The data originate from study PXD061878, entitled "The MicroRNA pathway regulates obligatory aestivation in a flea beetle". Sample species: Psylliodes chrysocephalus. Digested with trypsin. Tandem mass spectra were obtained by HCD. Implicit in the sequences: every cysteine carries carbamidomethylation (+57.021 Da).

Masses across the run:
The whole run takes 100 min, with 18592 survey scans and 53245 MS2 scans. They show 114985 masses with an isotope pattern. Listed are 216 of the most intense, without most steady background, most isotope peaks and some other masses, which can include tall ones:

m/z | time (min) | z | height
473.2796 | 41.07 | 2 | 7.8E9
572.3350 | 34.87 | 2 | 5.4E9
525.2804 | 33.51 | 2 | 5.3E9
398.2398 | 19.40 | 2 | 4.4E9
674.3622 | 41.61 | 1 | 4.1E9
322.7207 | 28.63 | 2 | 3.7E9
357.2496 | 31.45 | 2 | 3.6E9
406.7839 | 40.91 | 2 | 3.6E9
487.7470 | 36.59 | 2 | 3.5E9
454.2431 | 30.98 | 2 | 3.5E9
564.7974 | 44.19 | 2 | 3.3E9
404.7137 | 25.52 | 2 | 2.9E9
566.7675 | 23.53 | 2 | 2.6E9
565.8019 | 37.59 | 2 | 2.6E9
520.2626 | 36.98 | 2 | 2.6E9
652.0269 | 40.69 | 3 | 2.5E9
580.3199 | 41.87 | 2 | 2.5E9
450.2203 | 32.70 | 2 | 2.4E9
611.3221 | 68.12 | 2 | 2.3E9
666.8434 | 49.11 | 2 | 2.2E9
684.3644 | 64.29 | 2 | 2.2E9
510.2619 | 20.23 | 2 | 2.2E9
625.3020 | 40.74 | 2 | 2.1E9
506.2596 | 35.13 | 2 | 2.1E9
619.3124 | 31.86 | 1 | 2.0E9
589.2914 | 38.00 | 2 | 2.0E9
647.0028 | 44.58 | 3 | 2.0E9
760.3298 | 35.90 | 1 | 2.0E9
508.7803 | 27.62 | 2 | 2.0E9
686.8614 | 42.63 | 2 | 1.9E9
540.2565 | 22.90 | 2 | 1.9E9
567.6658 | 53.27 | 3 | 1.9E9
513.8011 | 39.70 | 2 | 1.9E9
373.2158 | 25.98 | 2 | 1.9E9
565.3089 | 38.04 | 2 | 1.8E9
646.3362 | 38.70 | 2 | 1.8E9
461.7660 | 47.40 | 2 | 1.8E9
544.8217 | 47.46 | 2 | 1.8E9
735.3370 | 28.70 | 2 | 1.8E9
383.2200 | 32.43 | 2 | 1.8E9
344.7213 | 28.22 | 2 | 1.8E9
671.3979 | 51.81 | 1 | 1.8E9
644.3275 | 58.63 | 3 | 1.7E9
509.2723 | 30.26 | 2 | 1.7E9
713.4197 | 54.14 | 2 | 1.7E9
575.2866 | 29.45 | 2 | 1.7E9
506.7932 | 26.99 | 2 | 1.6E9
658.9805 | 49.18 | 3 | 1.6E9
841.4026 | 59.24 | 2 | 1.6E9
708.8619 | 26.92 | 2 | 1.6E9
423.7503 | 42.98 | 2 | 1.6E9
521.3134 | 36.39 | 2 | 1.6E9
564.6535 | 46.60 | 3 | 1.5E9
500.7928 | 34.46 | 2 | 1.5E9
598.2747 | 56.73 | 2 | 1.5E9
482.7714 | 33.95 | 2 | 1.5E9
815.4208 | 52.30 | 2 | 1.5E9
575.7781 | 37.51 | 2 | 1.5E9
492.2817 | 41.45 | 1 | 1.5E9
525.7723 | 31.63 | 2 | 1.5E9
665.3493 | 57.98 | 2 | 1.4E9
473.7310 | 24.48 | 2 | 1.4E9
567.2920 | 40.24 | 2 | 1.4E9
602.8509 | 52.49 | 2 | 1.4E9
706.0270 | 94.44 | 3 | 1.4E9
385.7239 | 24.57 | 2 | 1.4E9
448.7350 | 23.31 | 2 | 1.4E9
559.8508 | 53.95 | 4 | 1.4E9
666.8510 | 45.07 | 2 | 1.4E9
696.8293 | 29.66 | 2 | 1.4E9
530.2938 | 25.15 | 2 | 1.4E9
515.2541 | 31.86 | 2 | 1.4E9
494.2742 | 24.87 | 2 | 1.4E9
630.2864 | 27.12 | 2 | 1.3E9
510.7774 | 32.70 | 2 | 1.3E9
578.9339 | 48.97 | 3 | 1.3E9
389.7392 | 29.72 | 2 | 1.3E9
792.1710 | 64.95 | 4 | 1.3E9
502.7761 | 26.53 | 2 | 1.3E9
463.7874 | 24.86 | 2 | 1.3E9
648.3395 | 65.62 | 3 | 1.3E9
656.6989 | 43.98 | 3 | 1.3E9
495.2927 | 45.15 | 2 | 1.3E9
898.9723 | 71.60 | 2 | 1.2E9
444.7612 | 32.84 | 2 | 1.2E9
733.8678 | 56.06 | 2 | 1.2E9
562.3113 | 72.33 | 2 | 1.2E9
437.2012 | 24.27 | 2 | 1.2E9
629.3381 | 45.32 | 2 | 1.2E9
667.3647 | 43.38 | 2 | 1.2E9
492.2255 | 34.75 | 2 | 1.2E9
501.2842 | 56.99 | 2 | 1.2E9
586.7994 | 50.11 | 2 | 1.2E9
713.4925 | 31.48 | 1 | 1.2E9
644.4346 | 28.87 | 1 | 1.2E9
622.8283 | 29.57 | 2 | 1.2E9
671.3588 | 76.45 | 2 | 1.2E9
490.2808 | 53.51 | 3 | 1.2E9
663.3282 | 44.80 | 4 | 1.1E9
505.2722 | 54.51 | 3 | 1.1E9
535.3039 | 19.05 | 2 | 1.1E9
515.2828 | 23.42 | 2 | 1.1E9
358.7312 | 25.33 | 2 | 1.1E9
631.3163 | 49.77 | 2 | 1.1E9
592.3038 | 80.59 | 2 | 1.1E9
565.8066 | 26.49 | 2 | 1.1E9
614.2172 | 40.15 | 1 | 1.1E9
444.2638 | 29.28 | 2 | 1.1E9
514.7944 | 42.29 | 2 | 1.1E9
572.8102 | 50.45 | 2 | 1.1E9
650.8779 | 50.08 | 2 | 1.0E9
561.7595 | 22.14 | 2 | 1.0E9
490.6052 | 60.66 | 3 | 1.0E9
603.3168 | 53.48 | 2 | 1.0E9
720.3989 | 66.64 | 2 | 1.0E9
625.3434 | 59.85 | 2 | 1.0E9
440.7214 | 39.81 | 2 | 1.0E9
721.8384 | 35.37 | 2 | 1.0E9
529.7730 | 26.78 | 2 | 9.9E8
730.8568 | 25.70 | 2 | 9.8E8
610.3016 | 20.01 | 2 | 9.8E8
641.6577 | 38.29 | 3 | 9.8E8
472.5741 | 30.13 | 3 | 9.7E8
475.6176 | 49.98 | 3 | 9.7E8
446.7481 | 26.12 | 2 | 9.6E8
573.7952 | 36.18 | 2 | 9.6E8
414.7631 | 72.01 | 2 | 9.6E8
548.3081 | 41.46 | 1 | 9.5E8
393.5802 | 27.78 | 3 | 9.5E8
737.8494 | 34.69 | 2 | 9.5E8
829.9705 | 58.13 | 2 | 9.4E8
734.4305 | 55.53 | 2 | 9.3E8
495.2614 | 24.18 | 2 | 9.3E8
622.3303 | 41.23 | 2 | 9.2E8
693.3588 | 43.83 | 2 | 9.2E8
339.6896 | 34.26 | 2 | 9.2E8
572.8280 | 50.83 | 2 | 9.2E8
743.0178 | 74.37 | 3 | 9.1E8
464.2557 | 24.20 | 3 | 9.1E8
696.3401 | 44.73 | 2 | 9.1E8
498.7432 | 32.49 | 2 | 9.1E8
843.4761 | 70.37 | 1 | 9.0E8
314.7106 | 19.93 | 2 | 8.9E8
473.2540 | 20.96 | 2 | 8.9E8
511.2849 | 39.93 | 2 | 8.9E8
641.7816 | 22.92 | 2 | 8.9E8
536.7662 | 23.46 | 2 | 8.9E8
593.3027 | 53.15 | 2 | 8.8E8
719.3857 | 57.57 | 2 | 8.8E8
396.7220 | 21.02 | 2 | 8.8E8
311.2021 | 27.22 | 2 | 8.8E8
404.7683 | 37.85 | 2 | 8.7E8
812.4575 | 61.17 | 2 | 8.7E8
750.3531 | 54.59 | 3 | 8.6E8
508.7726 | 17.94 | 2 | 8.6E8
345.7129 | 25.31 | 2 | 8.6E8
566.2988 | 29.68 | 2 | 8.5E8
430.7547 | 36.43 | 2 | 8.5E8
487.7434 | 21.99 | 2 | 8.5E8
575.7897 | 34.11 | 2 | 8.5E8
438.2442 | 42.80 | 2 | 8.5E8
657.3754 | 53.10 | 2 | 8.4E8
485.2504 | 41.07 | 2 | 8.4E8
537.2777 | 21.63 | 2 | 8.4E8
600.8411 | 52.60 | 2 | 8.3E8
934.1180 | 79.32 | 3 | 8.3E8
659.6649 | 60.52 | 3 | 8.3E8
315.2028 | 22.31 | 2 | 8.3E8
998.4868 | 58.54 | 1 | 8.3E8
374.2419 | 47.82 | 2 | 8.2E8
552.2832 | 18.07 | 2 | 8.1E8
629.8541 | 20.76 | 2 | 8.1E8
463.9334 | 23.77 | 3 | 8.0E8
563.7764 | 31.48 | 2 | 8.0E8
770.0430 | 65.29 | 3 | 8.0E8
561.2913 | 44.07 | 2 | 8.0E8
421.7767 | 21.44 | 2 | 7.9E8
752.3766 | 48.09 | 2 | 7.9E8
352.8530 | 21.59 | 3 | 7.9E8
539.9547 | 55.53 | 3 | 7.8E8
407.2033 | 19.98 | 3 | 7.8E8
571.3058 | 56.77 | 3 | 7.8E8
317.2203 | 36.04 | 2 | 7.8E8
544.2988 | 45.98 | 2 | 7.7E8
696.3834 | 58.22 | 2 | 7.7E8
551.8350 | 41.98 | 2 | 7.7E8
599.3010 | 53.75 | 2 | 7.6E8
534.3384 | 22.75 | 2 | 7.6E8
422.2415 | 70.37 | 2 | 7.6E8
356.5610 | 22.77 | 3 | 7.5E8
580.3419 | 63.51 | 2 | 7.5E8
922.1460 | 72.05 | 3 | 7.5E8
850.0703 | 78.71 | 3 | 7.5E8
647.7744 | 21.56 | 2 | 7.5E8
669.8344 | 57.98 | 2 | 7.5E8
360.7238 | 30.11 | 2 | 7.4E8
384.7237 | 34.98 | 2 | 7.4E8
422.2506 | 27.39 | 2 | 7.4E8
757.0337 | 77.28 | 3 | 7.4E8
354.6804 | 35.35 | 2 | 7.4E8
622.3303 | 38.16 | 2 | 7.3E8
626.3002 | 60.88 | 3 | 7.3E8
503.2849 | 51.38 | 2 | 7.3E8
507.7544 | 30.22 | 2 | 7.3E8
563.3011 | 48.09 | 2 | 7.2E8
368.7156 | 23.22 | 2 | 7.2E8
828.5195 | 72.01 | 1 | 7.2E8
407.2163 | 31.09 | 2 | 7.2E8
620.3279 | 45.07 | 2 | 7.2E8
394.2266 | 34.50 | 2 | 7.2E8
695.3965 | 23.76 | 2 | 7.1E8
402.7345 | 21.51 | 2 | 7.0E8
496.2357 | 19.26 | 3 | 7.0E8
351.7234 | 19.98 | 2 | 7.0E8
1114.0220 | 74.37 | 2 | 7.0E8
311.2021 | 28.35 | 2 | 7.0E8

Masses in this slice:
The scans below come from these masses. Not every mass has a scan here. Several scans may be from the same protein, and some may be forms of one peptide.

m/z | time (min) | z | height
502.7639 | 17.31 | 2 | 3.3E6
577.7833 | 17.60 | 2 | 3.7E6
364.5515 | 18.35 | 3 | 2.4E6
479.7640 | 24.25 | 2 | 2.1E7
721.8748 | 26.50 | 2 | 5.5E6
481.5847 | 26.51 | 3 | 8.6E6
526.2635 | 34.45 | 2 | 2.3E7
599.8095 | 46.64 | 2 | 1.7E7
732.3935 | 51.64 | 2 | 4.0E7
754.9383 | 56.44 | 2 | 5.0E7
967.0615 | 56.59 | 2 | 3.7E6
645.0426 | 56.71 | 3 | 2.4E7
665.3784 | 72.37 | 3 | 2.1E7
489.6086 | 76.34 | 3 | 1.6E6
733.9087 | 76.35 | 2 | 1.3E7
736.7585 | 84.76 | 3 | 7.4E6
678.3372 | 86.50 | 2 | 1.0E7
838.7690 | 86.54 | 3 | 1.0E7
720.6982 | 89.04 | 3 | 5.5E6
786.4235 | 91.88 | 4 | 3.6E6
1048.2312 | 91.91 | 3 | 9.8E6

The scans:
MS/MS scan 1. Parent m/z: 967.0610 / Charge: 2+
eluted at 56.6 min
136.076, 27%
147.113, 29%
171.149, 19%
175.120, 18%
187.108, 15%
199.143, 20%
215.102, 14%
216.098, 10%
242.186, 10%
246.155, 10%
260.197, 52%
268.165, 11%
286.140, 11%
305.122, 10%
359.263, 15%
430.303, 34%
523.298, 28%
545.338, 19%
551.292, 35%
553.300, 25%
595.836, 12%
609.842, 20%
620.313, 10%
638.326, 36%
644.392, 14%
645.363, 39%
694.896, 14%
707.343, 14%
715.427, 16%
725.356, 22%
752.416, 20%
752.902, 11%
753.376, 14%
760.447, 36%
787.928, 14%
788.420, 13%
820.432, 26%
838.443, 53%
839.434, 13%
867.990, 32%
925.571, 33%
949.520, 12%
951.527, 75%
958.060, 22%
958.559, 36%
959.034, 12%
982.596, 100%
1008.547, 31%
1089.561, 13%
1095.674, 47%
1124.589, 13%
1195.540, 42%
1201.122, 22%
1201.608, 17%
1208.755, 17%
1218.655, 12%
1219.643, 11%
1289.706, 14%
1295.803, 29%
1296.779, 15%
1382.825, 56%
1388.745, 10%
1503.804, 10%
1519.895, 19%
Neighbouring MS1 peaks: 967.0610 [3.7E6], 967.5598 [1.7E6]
Sequences that fit:
1. VVSQHSSLLGPLAVDAVLK - almost certain
Source protein: T-complex protein 1 subunit delta (PSYICH_LOCUS4729, A0A9P0GAJ2)
Fragment annotation:
mz,ion
147.11,y1
171.15,a2
187.11,internal VS
199.14,b2
215.10,internal VD
216.10,internal SQ
242.19,y2-H2O
260.20,y2
268.17,b3-H2O
286.14,internal AVD
359.26,y3
430.30,y4
523.30,a5
551.29,b5
553.30,b11^2
609.84,b12^2
620.31,b6-H2O
638.33,b6
644.39,y6
645.36,b13^2
694.90,b14^2
707.34,b7-H2O
715.43,y7
725.36,b7
752.42,b15^2
760.45,y15^2
787.93,b16^2
820.43,b8-H2O
838.44,b8
867.99,y17^2
925.57,y9
951.53,b9
958.06,precursor-H2O^2
958.56,precursor-NH3^2
982.60,y10
1008.55,b10
1095.67,y11
1208.76,y12
1289.71,b13
1295.80,y13
1382.83,y14
1503.80,b15
1519.90,y15

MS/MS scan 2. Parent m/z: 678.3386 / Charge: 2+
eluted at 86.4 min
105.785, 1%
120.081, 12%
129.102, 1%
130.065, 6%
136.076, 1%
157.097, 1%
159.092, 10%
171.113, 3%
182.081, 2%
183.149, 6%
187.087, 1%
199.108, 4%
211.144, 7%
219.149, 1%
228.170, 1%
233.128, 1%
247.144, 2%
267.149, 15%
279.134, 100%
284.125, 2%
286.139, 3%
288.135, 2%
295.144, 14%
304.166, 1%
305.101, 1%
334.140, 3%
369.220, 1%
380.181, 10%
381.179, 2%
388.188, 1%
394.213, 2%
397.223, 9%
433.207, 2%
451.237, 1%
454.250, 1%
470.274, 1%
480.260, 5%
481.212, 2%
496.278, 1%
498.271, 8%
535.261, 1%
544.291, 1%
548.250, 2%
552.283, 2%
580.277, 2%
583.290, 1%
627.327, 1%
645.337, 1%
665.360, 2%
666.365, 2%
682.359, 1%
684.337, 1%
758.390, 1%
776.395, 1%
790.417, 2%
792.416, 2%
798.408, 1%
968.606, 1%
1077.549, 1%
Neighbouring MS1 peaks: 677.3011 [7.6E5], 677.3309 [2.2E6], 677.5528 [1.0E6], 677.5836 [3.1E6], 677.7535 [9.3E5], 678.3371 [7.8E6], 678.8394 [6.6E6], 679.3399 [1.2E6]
Sequences that fit:
1. FFVGEPIWTPY - almost certain
Source protein: Acireductone dioxygenase (PSYICH_LOCUS12705, A0A9P0GEC4)
Fragment annotation:
mz,ion
120.08,imm. F
129.10,internal VG-CO
136.08,imm. Y
157.10,internal VG
159.09,imm. W
171.11,internal TP-CO
182.08,y1
183.15,internal PI-CO
199.11,internal TP
211.14,internal PI
219.15,internal FV-CO
247.14,internal FV
267.15,a2
279.13,y2
284.13,internal GEP
286.14,internal VGE
288.14,internal WT
295.14,b2
304.17,internal FVG
380.18,y3
394.21,b3
397.22,internal PIW
433.21,internal FVGE
451.24,b4
498.27,internal PIWT
548.25,y4-H2O
552.28,a5
580.28,b5
758.39,y6-H2O
776.40,y6
790.42,b7
1077.55,b9

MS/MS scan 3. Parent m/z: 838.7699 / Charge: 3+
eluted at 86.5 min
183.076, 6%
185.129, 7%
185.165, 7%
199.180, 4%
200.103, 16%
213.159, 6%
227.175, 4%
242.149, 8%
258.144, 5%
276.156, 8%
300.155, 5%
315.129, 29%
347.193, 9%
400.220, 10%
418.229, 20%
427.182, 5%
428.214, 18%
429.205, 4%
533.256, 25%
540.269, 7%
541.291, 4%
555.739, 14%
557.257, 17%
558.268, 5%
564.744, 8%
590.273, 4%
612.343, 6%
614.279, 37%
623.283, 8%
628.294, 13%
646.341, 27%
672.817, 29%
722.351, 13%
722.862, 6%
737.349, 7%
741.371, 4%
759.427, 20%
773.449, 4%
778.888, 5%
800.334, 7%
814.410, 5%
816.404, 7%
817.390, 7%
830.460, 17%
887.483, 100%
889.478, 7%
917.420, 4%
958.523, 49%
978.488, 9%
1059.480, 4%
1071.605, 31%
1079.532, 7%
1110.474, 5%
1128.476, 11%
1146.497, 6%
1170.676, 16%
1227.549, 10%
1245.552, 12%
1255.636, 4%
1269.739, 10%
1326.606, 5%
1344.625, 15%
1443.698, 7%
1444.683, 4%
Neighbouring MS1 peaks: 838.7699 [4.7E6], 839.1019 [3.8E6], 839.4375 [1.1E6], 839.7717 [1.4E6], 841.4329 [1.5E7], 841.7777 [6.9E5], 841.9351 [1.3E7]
Sequences that fit:
1. AQDIEAGDGTTSVVVIAGALLDAAEK - almost certain
Source protein: T-complex protein 1 subunit delta (PSYICH_LOCUS4729, A0A9P0GAJ2)
Fragment annotation:
mz,ion
183.08,b2-NH3
185.13,internal IA
185.17,internal VI-CO
199.18,internal LL-CO
200.10,b2
213.16,internal VI
227.18,internal LL
242.15,internal IAG
258.14,y2-H2O
276.16,y2
300.16,internal LDA
315.13,b3
347.19,y3
400.22,y4-H2O
418.23,y4
428.21,b4
533.26,y5
557.26,b5
628.29,b6
646.34,y6
759.43,y7
800.33,b8
830.46,y8
887.48,y9
958.52,y10
1071.61,y11
1128.48,b12-H2O
1146.50,b12
1170.68,y12
1227.55,b13-H2O
1245.55,b13
1269.74,y13
1326.61,b14-H2O
1344.63,b14
1443.70,b15

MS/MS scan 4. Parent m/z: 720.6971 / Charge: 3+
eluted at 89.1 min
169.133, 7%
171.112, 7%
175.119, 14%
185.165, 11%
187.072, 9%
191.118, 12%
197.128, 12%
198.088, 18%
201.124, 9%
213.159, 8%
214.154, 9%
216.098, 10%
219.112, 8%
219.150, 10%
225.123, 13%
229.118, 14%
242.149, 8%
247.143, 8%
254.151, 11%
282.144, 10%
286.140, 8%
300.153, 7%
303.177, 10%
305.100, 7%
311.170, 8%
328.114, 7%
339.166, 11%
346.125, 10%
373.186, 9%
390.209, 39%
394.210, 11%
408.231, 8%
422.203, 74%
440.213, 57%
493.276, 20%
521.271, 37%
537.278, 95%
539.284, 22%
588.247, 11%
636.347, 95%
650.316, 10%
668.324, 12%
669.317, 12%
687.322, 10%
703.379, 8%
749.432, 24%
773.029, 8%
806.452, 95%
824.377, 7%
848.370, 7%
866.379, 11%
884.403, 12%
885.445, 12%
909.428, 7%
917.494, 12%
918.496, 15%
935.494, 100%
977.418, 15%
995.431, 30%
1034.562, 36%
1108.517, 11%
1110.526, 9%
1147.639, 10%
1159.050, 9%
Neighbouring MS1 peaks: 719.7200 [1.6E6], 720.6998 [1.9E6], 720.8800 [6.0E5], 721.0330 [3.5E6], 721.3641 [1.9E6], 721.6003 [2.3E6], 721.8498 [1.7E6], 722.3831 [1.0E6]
Sequences that fit:
1. [-17.0265]-QLGGTVEDTELVEGIVFSQR - almost certain
Source protein: T-complex protein 1 subunit delta (PSYICH_LOCUS4729, A0A9P0GAJ2)
Fragment annotation:
mz,ion
171.11,internal LG
175.12,y1
185.17,internal LV-CO
187.07,internal EG
197.13,a2
198.09,internal SQ-H2O
201.12,internal TV
213.16,internal LV
216.10,internal SQ
219.15,internal VF-CO
225.12,b2
229.12,internal VE
247.14,internal VF
254.15,a3
282.14,b3
286.14,internal VEG
300.15,internal EGI
303.18,y2
311.17,a4
328.11,internal EDT-H2O
339.17,b4
346.13,internal EDT
373.19,y3-NH3
390.21,y3
422.20,b5-H2O
440.21,b5
521.27,b6-H2O
537.28,y4
539.28,b6
636.35,y5
650.32,b7-H2O
668.32,b7
749.43,y6
806.45,y7
884.40,b9
935.49,y8
995.43,b10-H2O
1034.56,y9
1108.52,b11-H2O
1147.64,y10

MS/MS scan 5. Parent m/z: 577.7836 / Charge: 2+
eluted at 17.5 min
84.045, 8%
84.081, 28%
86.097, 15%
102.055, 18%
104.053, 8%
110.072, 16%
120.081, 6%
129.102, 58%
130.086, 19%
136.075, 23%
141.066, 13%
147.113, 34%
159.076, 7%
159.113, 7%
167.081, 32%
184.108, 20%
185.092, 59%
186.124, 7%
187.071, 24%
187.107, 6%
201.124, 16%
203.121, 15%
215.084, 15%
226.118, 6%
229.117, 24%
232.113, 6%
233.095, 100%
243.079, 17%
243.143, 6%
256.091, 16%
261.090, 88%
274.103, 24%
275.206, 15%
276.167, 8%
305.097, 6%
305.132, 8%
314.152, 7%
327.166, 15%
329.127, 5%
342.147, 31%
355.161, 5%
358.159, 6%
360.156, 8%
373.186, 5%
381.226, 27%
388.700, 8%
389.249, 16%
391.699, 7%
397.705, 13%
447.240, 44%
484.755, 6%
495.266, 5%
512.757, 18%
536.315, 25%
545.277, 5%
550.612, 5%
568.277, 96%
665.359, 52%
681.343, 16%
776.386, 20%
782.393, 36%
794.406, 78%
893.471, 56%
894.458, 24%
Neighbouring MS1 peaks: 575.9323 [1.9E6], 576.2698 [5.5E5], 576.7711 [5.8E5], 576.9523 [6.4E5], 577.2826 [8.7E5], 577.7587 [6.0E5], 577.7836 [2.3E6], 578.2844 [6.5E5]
Sequences that fit:
1. ADSVTWNPHK - almost certain
Source protein: Cysteine sulfinic acid decarboxylase (PSYICH_LOCUS13002, A0A9P0GFD3)
Fragment annotation:
mz,ion
84.08,imm. K-NH3
110.07,imm. H
129.10,y1-H2O
130.09,y1-NH3
147.11,y1
159.08,a2
187.07,b2
256.09,b3-H2O
274.10,b3
355.16,b4-H2O
381.23,y3
391.70,y6^2
484.76,y8^2
495.27,y4
681.34,y5
782.39,y6
Apparently also in the isolation window: EMVEEFNKK/2 at m/z 577.28, with b2 261.09, y2 275.21, b3 360.16, y3 389.25, y4 536.32, y5 665.36, y6 794.41, y7 893.47

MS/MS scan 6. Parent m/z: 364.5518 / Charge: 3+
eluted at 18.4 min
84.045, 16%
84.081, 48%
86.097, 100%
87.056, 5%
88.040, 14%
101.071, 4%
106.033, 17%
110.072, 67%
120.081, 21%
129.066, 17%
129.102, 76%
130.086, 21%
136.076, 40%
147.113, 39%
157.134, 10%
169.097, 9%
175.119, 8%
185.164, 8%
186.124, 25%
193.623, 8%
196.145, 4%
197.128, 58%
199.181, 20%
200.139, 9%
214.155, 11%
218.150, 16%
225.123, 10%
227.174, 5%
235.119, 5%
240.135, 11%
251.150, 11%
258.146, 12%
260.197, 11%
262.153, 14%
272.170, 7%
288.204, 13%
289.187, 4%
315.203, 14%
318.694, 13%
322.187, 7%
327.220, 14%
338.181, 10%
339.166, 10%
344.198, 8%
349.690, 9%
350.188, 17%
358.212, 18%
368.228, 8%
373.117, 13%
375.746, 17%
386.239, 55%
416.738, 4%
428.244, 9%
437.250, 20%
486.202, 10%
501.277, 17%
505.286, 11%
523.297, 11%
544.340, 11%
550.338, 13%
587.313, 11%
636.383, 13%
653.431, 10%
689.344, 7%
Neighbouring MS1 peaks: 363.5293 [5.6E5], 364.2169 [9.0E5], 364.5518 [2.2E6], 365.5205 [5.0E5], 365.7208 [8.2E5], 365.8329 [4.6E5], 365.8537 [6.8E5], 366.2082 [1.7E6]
Sequences that fit:
1. QINVIHPAAK via the M+1 peak - almost certain
Source protein: T-complex protein 1 subunit delta (PSYICH_LOCUS4729, A0A9P0GAJ2)
Fragment annotation:
mz,ion
84.05,imm. Q-NH3
84.08,imm. K-NH3
86.10,imm. L/I
87.06,imm. N
101.07,a1
110.07,imm. H
129.10,y1-H2O
130.09,y1-NH3
147.11,y1
169.10,internal PA
193.62,y4^2
200.14,y2-H2O
214.16,a2
218.15,y2
225.12,b2-NH3
235.12,internal HP
240.14,internal PAA
251.15,internal IH
262.15,y5^2
289.19,y3
318.69,y6^2
338.18,b3-H2O
339.17,b3-NH3
344.20,b6-H2O^2
358.21,precursor-H2O^3
368.23,y7^2
386.24,y4
416.74,y8-NH3^2
428.24,b8-H2O^2
437.25,b8^2
523.30,y5
550.34,b5-H2O
636.38,y6

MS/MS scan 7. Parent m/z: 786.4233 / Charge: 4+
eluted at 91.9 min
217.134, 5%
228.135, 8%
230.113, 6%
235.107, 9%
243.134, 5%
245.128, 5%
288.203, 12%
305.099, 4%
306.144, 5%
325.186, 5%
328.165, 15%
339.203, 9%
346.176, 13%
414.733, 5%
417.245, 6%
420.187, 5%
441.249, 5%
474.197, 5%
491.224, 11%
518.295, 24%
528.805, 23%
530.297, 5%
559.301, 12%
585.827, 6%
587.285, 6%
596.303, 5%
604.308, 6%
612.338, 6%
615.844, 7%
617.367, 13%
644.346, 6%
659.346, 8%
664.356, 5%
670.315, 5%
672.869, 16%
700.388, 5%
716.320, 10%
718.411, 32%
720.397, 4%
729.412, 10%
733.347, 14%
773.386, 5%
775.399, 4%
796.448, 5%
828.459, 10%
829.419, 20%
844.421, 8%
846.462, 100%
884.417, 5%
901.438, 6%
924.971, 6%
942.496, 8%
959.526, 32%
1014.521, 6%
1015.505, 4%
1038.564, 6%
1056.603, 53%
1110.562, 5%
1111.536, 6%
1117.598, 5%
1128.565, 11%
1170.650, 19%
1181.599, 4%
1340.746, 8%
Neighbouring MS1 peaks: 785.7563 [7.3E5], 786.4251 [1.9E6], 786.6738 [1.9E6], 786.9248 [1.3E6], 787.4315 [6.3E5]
Sequences that fit:
1. AYANALEIIPFTLAENAGLNPIQTVTELR - almost certain
Source protein: T-complex protein 1 subunit delta (PSYICH_LOCUS4729, A0A9P0GAJ2)
Fragment annotation:
mz,ion
217.13,internal PF-CO
228.14,internal LN
230.11,internal QT
235.11,b2
243.13,internal LE
245.13,internal PF
288.20,y2
306.14,b3
325.19,internal LNP
328.17,internal PFT-H2O
339.20,internal PIQ
346.18,internal PFT
414.73,y7-H2O^2
417.25,y3
420.19,b4
474.20,b5-NH3
491.22,b5
518.30,y4
528.81,y9^2
530.30,internal PFTLA
585.83,y10^2
587.29,b6-NH3
604.31,b6
617.37,y5
716.32,b7-NH3
718.41,y6
733.35,b7
828.46,y7-H2O
829.42,b8-NH3
846.46,y7
942.50,b9-NH3
959.53,b9
1038.56,b10-H2O
1056.60,y9
1170.65,y10
1340.75,y12

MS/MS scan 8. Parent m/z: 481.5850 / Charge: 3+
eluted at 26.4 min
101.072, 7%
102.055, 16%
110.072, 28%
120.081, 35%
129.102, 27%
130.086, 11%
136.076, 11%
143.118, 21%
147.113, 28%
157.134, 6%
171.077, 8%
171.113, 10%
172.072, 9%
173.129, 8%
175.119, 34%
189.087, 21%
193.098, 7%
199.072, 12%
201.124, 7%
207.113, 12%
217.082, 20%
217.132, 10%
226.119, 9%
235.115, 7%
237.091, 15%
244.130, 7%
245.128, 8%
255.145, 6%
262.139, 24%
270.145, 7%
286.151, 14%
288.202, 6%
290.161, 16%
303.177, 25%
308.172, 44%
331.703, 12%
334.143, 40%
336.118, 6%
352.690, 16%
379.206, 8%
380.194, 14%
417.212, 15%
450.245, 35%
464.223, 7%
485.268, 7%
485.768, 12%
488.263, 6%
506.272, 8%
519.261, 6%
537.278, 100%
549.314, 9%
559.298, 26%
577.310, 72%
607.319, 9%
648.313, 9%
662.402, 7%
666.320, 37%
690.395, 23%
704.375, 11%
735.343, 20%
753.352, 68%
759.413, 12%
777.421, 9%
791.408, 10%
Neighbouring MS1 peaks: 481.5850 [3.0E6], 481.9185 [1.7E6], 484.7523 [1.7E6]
Sequences that fit:
1. GIHPTAISESFQR - almost certain
Source protein: T-complex protein 1 subunit delta (PSYICH_LOCUS4729, A0A9P0GAJ2)
Fragment annotation:
mz,ion
101.07,imm. Q
102.06,imm. E
110.07,imm. H
120.08,imm. F
143.12,a2
171.11,b2
173.13,internal IS-CO
175.12,y1
189.09,internal SE-CO
199.07,internal SE-H2O
201.12,internal IS
217.08,internal SE
270.15,internal PTA
286.15,y2-NH3
290.16,b3-H2O
303.18,y2
308.17,b3
450.25,y3
488.26,b5-H2O
506.27,b5
537.28,y4
549.31,a6
559.30,b6-H2O
577.31,b6
648.31,y5-H2O
662.40,a7
666.32,y5
690.40,b7
735.34,y6-H2O
753.35,y6
759.41,b8-H2O
777.42,b8

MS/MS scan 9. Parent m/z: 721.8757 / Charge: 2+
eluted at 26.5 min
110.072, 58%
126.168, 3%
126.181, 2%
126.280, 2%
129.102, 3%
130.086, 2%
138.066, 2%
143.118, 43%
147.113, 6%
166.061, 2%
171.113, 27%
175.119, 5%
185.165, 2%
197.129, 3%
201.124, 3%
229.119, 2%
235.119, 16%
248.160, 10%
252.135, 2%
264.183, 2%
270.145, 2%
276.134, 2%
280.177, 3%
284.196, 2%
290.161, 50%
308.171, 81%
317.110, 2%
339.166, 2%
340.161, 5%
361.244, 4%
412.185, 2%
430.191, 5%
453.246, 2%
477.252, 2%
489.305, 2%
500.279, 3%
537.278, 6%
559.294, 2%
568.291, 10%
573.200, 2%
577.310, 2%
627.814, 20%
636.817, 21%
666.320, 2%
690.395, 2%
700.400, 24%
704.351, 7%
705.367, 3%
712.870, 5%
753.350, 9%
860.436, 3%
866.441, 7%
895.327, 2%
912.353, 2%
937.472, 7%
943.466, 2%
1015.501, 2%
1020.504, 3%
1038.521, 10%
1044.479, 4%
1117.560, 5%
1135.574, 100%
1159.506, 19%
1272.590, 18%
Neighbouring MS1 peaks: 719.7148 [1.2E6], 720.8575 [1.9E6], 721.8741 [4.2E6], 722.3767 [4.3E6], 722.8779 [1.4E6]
The same neutral mass as scan 8, at another charge and at about the same time. Recurring here: scan 8's b2, b3, b6, b7, y1, y4, y5 and y6.
Sequences that fit:
1. GIHPTAISESFQR - almost certain
Source protein: T-complex protein 1 subunit delta (PSYICH_LOCUS4729, A0A9P0GAJ2)
Fragment annotation:
mz,ion
110.07,imm. H
143.12,a2
171.11,b2
175.12,y1
201.12,internal IS
235.12,internal HP
252.14,internal PTA-H2O
270.15,internal PTA
276.13,internal FQ
280.18,a3
290.16,b3-H2O
308.17,b3
537.28,y4
559.29,b6-H2O
568.29,y10^2
577.31,b6
627.81,y11-H2O^2
636.82,y11^2
666.32,y5
690.40,b7
712.87,precursor-H2O^2
753.35,y6
866.44,y7
937.47,y8
1020.50,y9-H2O
1038.52,y9
1117.56,y10-H2O
1135.57,y10

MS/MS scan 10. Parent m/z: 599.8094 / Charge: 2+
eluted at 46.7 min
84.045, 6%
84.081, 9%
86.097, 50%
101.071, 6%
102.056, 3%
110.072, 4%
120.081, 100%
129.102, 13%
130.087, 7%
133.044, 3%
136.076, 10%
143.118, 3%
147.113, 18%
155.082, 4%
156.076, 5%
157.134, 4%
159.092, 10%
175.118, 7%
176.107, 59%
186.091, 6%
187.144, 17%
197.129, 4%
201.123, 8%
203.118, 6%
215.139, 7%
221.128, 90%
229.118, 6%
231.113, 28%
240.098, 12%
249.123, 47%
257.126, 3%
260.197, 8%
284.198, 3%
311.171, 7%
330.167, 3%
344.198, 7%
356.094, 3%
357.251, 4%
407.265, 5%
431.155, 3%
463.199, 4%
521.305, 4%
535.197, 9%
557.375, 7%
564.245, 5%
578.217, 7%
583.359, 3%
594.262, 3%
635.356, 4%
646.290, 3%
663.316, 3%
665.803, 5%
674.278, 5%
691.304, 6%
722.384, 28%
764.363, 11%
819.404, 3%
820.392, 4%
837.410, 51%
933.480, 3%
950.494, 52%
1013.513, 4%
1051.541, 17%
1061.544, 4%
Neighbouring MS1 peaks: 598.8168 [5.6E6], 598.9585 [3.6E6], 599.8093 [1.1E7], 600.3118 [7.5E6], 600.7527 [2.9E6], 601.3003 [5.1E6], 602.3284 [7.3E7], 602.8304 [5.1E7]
Sequences that fit:
1. FTLDSNNFIK - almost certain
Source protein: Acireductone dioxygenase (PSYICH_LOCUS12705, A0A9P0GEC4)
Fragment annotation:
mz,ion
84.08,imm. K-NH3
86.10,imm. L/I
120.08,imm. F
129.10,y1-H2O
130.09,y1-NH3
147.11,y1
187.14,internal TL-CO
197.13,internal TL-H2O
201.12,internal LD-CO
215.14,internal TL
221.13,a2
229.12,internal LD
231.11,b2-H2O
249.12,b2
260.20,y2
330.17,internal TLD
344.20,b3-H2O
407.27,y3
431.16,internal DSNN
521.31,y4
635.36,y5
722.38,y6
819.40,y7-H2O
837.41,y7
950.49,y8
1051.54,y9

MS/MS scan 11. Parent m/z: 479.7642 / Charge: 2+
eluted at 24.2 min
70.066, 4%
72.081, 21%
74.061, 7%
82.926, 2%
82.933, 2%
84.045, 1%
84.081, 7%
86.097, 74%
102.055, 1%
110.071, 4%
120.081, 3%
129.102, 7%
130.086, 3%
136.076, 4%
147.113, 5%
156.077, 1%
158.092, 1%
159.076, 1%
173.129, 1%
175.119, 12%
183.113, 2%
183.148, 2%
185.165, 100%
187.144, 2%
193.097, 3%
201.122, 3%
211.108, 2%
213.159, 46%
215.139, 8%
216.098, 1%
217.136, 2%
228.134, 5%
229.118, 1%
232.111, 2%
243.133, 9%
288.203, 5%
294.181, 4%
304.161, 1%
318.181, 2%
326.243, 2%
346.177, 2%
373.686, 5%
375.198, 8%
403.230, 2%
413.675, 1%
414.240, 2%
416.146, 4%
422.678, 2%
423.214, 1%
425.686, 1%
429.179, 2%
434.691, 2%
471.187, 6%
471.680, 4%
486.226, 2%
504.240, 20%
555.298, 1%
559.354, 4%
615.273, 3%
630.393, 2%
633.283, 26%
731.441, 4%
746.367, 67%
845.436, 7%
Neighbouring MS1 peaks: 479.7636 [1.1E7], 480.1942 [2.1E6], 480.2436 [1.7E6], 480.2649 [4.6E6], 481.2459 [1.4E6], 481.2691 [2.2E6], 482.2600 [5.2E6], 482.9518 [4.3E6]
Sequences that fit:
1. LVLEEAER - almost certain
Source protein: T-complex protein 1 subunit delta (PSYICH_LOCUS4729, A0A9P0GAJ2)
Fragment annotation:
mz,ion
72.08,imm. V
84.05,imm. E-H2O
86.10,imm. L/I
102.06,imm. E
158.09,y1-NH3
175.12,y1
185.17,a2
213.16,b2
215.14,internal LE-CO
243.13,internal LE
304.16,y2
326.24,b3
373.69,y6^2
375.20,y3
486.23,y4-H2O
504.24,y4
615.27,y5-H2O
633.28,y5
746.37,y6
845.44,y7

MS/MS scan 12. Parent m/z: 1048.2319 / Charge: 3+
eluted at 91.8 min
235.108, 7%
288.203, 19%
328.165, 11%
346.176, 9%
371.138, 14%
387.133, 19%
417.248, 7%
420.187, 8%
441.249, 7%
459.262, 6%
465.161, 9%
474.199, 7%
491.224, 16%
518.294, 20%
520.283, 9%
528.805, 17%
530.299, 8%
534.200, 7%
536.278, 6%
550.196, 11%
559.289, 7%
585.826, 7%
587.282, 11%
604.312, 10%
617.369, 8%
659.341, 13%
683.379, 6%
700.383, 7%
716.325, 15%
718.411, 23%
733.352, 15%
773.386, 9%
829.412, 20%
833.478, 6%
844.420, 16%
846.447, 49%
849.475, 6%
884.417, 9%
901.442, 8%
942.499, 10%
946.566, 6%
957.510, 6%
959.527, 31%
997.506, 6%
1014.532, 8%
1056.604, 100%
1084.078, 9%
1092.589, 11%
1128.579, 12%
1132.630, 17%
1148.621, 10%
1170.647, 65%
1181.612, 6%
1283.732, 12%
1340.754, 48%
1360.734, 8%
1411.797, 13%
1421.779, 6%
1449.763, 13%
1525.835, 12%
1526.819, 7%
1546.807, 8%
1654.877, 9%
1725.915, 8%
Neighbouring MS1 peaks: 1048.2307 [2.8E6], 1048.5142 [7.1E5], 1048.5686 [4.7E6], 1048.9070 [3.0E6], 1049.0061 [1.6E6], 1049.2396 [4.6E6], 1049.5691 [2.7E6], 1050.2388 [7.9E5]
The same neutral mass as scan 7, at another charge and at about the same time. The peaks in common include that scan's y4, y5, y6, y9, y9^2, y10, y10^2 and y12.
Sequences that fit:
1. AYANALEIIPFTLAENAGLNPIQTVTELR - almost certain
Source protein: T-complex protein 1 subunit delta (PSYICH_LOCUS4729, A0A9P0GAJ2)
Fragment annotation:
mz,ion
235.11,b2
288.20,y2
328.17,internal PFT-H2O
346.18,internal PFT
417.25,y3
420.19,b4
459.26,internal IPFT
474.20,b5-NH3
491.22,b5
518.29,y4
528.81,y9^2
530.30,internal PFTLA
585.83,y10^2
587.28,b6-NH3
604.31,b6
617.37,y5
659.34,internal PFTLAE
716.33,b7-NH3
718.41,y6
733.35,b7
829.41,b8-NH3
846.45,b8
942.50,b9-NH3
959.53,b9
1056.60,y9
1084.08,y20-NH3^2
1092.59,y20^2
1170.65,y10
1283.73,y11
1340.75,y12
1411.80,y13
1525.84,y14
1654.88,y15
1725.92,y16

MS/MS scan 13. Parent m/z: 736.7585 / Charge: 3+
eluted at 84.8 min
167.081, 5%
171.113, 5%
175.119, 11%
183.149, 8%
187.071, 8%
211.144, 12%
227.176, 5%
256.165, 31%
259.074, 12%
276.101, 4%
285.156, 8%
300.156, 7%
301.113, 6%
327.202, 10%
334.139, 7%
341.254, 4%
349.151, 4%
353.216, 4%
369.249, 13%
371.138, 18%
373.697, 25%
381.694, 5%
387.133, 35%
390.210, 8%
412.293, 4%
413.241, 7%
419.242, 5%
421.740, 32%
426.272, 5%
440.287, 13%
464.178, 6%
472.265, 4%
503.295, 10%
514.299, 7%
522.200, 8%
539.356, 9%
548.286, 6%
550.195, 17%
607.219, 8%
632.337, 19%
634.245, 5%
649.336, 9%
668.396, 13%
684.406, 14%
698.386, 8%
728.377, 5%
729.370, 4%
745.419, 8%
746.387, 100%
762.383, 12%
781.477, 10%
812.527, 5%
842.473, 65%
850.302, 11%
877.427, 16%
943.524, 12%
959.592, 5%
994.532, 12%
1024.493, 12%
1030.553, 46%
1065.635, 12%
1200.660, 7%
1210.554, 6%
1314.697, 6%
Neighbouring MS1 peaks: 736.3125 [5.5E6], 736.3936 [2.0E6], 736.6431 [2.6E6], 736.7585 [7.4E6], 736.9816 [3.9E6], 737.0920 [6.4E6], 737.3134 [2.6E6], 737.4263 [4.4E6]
Sequences that fit:
1. AALLAVEILNGISTPIEITNR - almost certain
Source protein: T-complex protein 1 subunit delta (PSYICH_LOCUS4729, A0A9P0GAJ2)
Fragment annotation:
mz,ion
171.11,internal AV
175.12,y1
183.15,internal PI-CO
211.14,internal PI
227.18,internal LL
256.17,b3
285.16,internal LNG
300.16,internal AVE
341.25,a4
369.25,b4
390.21,y3
412.29,a5
413.24,internal LAVE
421.74,y7^2
440.29,b5
472.27,y8^2
503.30,y4
539.36,b6
632.34,y5
649.34,y12-NH3^2
668.40,b7
745.42,y6
781.48,b8
842.47,y7
943.52,y8
1030.55,y9
1065.64,b11
1200.66,y11
1314.70,y12

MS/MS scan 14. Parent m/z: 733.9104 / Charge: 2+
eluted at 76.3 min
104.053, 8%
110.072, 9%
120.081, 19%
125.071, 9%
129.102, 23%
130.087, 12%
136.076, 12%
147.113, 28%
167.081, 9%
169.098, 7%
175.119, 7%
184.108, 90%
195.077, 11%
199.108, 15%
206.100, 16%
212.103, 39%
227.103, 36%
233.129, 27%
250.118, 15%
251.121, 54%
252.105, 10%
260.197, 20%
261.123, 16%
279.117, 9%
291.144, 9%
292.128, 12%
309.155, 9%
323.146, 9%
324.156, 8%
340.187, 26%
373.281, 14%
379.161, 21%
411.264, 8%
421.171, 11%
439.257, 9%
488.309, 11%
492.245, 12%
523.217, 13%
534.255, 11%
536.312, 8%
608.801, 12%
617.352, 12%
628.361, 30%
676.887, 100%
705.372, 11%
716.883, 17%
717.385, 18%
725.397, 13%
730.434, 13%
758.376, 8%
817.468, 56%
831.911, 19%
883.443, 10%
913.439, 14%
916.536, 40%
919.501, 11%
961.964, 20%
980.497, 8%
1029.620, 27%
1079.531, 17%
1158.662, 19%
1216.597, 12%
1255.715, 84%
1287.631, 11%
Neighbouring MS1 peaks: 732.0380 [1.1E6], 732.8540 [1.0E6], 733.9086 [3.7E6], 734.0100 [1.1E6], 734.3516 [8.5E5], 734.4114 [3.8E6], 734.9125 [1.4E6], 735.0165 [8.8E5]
Sequences that fit:
1. NPPELVSLEDLLK - almost certain
Source protein: Acireductone dioxygenase (PSYICH_LOCUS12705, A0A9P0GEC4)
Fragment annotation:
mz,ion
129.10,y1-H2O
130.09,y1-NH3
147.11,y1
184.11,a2
195.08,b2-NH3
199.11,internal PE-CO
212.10,b2
227.10,internal PE
260.20,y2
291.14,b3-H2O
292.13,b3-NH3
309.16,b3
324.16,internal PPE
340.19,internal PEL
373.28,y3
421.17,b4-NH3
439.26,internal PELV
488.31,y4
534.26,b5-NH3
536.31,internal PPELV
617.35,y5
628.36,y11^2
676.89,y12^2
725.40,precursor-NH3^2
730.43,y6
817.47,y7
916.54,y8
1029.62,y9
1158.66,y10
1255.72,y11

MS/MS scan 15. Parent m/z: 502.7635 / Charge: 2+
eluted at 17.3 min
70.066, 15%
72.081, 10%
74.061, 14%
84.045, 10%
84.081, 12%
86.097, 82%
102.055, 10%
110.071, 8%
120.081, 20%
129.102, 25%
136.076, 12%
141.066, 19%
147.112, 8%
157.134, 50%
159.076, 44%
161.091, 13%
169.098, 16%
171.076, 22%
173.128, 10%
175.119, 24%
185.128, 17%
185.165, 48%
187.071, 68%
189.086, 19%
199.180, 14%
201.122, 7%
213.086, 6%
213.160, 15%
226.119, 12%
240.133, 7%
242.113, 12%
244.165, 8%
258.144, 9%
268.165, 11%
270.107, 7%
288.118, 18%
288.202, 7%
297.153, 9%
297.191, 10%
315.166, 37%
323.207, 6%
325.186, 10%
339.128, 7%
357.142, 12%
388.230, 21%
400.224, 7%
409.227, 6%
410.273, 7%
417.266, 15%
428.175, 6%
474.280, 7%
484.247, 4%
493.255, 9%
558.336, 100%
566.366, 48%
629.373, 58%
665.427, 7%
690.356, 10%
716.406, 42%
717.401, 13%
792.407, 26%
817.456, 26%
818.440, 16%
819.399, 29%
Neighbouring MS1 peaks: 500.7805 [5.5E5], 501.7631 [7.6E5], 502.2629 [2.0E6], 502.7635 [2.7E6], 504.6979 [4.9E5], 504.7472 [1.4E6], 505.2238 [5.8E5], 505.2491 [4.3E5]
Sequences that fit:
1. GETSAGINVR via the M+1 peak - almost certain
Source protein: T-complex protein 1 subunit delta (PSYICH_LOCUS4729, A0A9P0GAJ2)
Fragment annotation:
mz,ion
72.08,imm. V
74.06,imm. T
84.05,imm. E-H2O
86.10,imm. L/I
102.06,imm. E
159.08,a2
161.09,internal TS-CO
171.08,internal TS-H2O
175.12,y1
187.07,b2
189.09,internal TS
270.11,b3-H2O
288.12,b3
357.14,b4-H2O
388.23,y3
400.22,y8-H2O^2
409.23,y8^2
428.18,b5-H2O
493.26,precursor-H2O^2
558.34,y5
629.37,y6
716.41,y7
817.46,y8

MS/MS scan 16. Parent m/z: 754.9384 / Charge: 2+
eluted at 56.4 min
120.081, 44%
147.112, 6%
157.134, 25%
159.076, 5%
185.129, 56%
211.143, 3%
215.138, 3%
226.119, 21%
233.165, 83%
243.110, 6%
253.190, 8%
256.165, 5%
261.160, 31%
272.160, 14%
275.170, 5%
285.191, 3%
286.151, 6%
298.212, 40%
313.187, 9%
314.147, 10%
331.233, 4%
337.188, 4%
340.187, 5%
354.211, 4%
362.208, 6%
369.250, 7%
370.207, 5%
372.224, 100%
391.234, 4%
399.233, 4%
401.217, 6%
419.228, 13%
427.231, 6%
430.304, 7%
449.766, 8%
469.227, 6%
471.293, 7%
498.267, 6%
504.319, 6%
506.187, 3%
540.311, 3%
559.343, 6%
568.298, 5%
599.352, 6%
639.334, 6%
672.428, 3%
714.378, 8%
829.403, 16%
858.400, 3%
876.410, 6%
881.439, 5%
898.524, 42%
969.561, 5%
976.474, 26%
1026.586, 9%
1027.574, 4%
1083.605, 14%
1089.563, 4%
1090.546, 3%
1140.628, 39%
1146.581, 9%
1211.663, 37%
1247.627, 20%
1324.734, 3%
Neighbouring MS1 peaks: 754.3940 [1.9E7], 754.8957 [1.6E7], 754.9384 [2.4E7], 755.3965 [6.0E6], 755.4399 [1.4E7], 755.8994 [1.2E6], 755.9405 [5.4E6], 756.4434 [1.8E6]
Sequences that fit:
1. ALIAGGGAPEIEVALK - almost certain
Source protein: T-complex protein 1 subunit delta (PSYICH_LOCUS4729, A0A9P0GAJ2)
Fragment annotation:
mz,ion
147.11,y1
157.13,a2
185.13,b2
226.12,internal GAP
243.11,internal AGGG
298.21,b3
331.23,y3
340.19,internal PEI
369.25,b4
430.30,y4
449.77,y8^2
469.23,internal PEIE
540.31,b7
559.34,y5
568.30,internal PEIEV
639.33,internal PEIEVA
672.43,y6
898.52,y8
969.56,y9
1026.59,y10
1083.61,y11
1140.63,y12
1211.66,y13
1324.73,y14
Apparently also in the isolation window: FITGLFDDQVPQK/2 at m/z 754.39, with b2 261.16, y2 275.17, b3 362.21, y3 372.22, b4 419.23, y4 471.29, y5 599.35, y6 714.38, y7 829.40, y8 976.47, y9 1089.56, y10 1146.58, y11 1247.63

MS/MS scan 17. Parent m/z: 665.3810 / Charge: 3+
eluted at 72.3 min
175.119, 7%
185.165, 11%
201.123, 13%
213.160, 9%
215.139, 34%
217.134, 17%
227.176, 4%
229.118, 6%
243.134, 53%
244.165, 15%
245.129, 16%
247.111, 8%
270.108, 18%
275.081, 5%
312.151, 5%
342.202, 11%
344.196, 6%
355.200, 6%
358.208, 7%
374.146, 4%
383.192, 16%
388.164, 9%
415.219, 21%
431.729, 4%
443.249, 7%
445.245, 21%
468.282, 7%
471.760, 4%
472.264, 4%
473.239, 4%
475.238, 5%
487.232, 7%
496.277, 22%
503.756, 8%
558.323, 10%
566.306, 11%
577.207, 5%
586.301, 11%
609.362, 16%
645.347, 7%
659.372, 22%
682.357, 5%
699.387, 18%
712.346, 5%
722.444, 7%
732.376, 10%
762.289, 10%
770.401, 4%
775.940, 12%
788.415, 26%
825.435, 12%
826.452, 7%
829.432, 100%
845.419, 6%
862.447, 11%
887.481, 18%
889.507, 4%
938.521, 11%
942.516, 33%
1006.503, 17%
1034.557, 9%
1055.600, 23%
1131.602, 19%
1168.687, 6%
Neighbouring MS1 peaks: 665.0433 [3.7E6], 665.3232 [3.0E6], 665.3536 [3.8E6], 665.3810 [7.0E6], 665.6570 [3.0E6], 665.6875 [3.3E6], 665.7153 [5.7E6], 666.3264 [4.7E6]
Sequences that fit:
1. IEVTPGDLLILPSGIYHR via the M+1 peak - highly likely
Source protein: Acireductone dioxygenase (PSYICH_LOCUS12705, A0A9P0GEC4)
Fragment annotation:
mz,ion
175.12,y1
201.12,internal VT
215.14,a2
227.18,internal LL
229.12,internal EV
243.13,b2
270.11,internal PGD
342.20,b3
355.20,internal VTPG
383.19,internal PGDL
415.22,y7^2
443.25,b4
471.76,y8^2
472.26,y8^2 M+1
475.24,y3
496.28,internal PGDLL
609.36,internal PGDLLI
645.35,y5
659.37,precursor-NH3^3
712.35,b7
732.38,y6
775.94,y14^2
825.44,b8
829.43,y7
938.52,b9
942.52,y8
1055.60,y9
1168.69,y10

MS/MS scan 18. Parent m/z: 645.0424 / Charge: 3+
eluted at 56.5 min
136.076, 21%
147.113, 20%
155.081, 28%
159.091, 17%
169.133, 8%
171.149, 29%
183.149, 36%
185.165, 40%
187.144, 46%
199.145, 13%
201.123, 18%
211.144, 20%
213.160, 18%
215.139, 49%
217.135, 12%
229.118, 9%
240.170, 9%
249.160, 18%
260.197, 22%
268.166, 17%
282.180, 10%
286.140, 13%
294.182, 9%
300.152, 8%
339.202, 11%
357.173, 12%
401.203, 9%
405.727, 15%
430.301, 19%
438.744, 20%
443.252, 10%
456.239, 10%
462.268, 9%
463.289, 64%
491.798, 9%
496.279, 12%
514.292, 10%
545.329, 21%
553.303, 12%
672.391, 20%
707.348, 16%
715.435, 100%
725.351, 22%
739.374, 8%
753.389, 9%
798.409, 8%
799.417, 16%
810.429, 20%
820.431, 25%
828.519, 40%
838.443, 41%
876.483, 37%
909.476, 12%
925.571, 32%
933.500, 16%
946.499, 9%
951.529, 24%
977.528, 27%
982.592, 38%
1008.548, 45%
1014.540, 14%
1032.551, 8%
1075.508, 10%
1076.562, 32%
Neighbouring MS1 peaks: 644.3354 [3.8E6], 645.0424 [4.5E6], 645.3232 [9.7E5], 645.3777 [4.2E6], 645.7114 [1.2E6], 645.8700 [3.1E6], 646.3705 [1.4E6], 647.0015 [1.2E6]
The same neutral mass as scan 1, at another charge and at about the same time. Recurring here: scan 1's b10, b11^2, y1, y2, y4, y7, y9 and y10.
Sequences that fit:
1. VVSQHSSLLGPLAVDAVLK - almost certain
Source protein: T-complex protein 1 subunit delta (PSYICH_LOCUS4729, A0A9P0GAJ2)
Fragment annotation:
mz,ion
147.11,y1
155.08,internal GP
171.15,a2
183.15,internal PL-CO
185.17,internal VL-CO
199.15,b2
201.12,internal SL
211.14,internal PL
213.16,internal VL
260.20,y2
268.17,b3-H2O
282.18,internal PLA
286.14,internal AVD
339.20,internal GPLA
430.30,y4
463.29,y9^2
491.80,y10^2
496.28,internal PLAVD
545.33,y5
553.30,b11^2
707.35,b7-H2O
715.44,y7
725.35,b7
820.43,b8-H2O
828.52,y8
838.44,b8
925.57,y9
951.53,b9
982.59,y10
1008.55,b10

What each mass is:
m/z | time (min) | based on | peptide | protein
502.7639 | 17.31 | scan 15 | GETSAGINVR via the M+1 peak | T-complex protein 1 subunit delta (A0A9P0GAJ2)
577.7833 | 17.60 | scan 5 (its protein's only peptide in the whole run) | ADSVTWNPHK | Cysteine sulfinic acid decarboxylase (A0A9P0GFD3) (rests on one peptide)
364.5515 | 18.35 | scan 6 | QINVIHPAAK via the M+1 peak | T-complex protein 1 subunit delta (A0A9P0GAJ2)
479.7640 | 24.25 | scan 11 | LVLEEAER | T-complex protein 1 subunit delta (A0A9P0GAJ2)
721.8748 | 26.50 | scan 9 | GIHPTAISESFQR | T-complex protein 1 subunit delta (A0A9P0GAJ2)
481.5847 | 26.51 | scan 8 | GIHPTAISESFQR | T-complex protein 1 subunit delta (A0A9P0GAJ2)
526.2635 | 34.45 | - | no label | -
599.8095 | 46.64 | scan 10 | FTLDSNNFIK | Acireductone dioxygenase (A0A9P0GEC4)
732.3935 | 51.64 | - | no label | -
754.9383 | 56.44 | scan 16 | ALIAGGGAPEIEVALK | T-complex protein 1 subunit delta (A0A9P0GAJ2)
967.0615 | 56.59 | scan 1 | VVSQHSSLLGPLAVDAVLK | T-complex protein 1 subunit delta (A0A9P0GAJ2)
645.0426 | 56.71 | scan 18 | VVSQHSSLLGPLAVDAVLK | T-complex protein 1 subunit delta (A0A9P0GAJ2)
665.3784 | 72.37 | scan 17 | IEVTPGDLLILPSGIYHR via the M+1 peak | Acireductone dioxygenase (A0A9P0GEC4)
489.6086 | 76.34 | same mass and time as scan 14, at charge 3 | NPPELVSLEDLLK | Acireductone dioxygenase (A0A9P0GEC4)
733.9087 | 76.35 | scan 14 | NPPELVSLEDLLK | Acireductone dioxygenase (A0A9P0GEC4)
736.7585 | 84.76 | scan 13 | AALLAVEILNGISTPIEITNR | T-complex protein 1 subunit delta (A0A9P0GAJ2)
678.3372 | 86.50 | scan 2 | FFVGEPIWTPY | Acireductone dioxygenase (A0A9P0GEC4)
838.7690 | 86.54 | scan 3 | AQDIEAGDGTTSVVVIAGALLDAAEK | T-complex protein 1 subunit delta (A0A9P0GAJ2)
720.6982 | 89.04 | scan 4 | [-17.0265]-QLGGTVEDTELVEGIVFSQR | T-complex protein 1 subunit delta (A0A9P0GAJ2)
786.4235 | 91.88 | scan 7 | AYANALEIIPFTLAENAGLNPIQTVTELR | T-complex protein 1 subunit delta (A0A9P0GAJ2)
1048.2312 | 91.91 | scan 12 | AYANALEIIPFTLAENAGLNPIQTVTELR | T-complex protein 1 subunit delta (A0A9P0GAJ2)

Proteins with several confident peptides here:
- Scans 1, 3, 4, 6, 7, 8, 9, 11, 12, 13, 15, 16 and 18: 10 peptides of T-complex protein 1 subunit delta (PSYICH_LOCUS4729, A0A9P0GAJ2). These scans cover residues 73-82, 90-115, 120-153, 168-186, 206-225, 389-396, 413-428, 446-474 and 480-489 of its 540 residues.
- Scans 2, 10, 14 and 17: 4 peptides of Acireductone dioxygenase (PSYICH_LOCUS12705, A0A9P0GEC4). These scans cover residues 22-34, 116-143 and 147-157 of its 183 residues.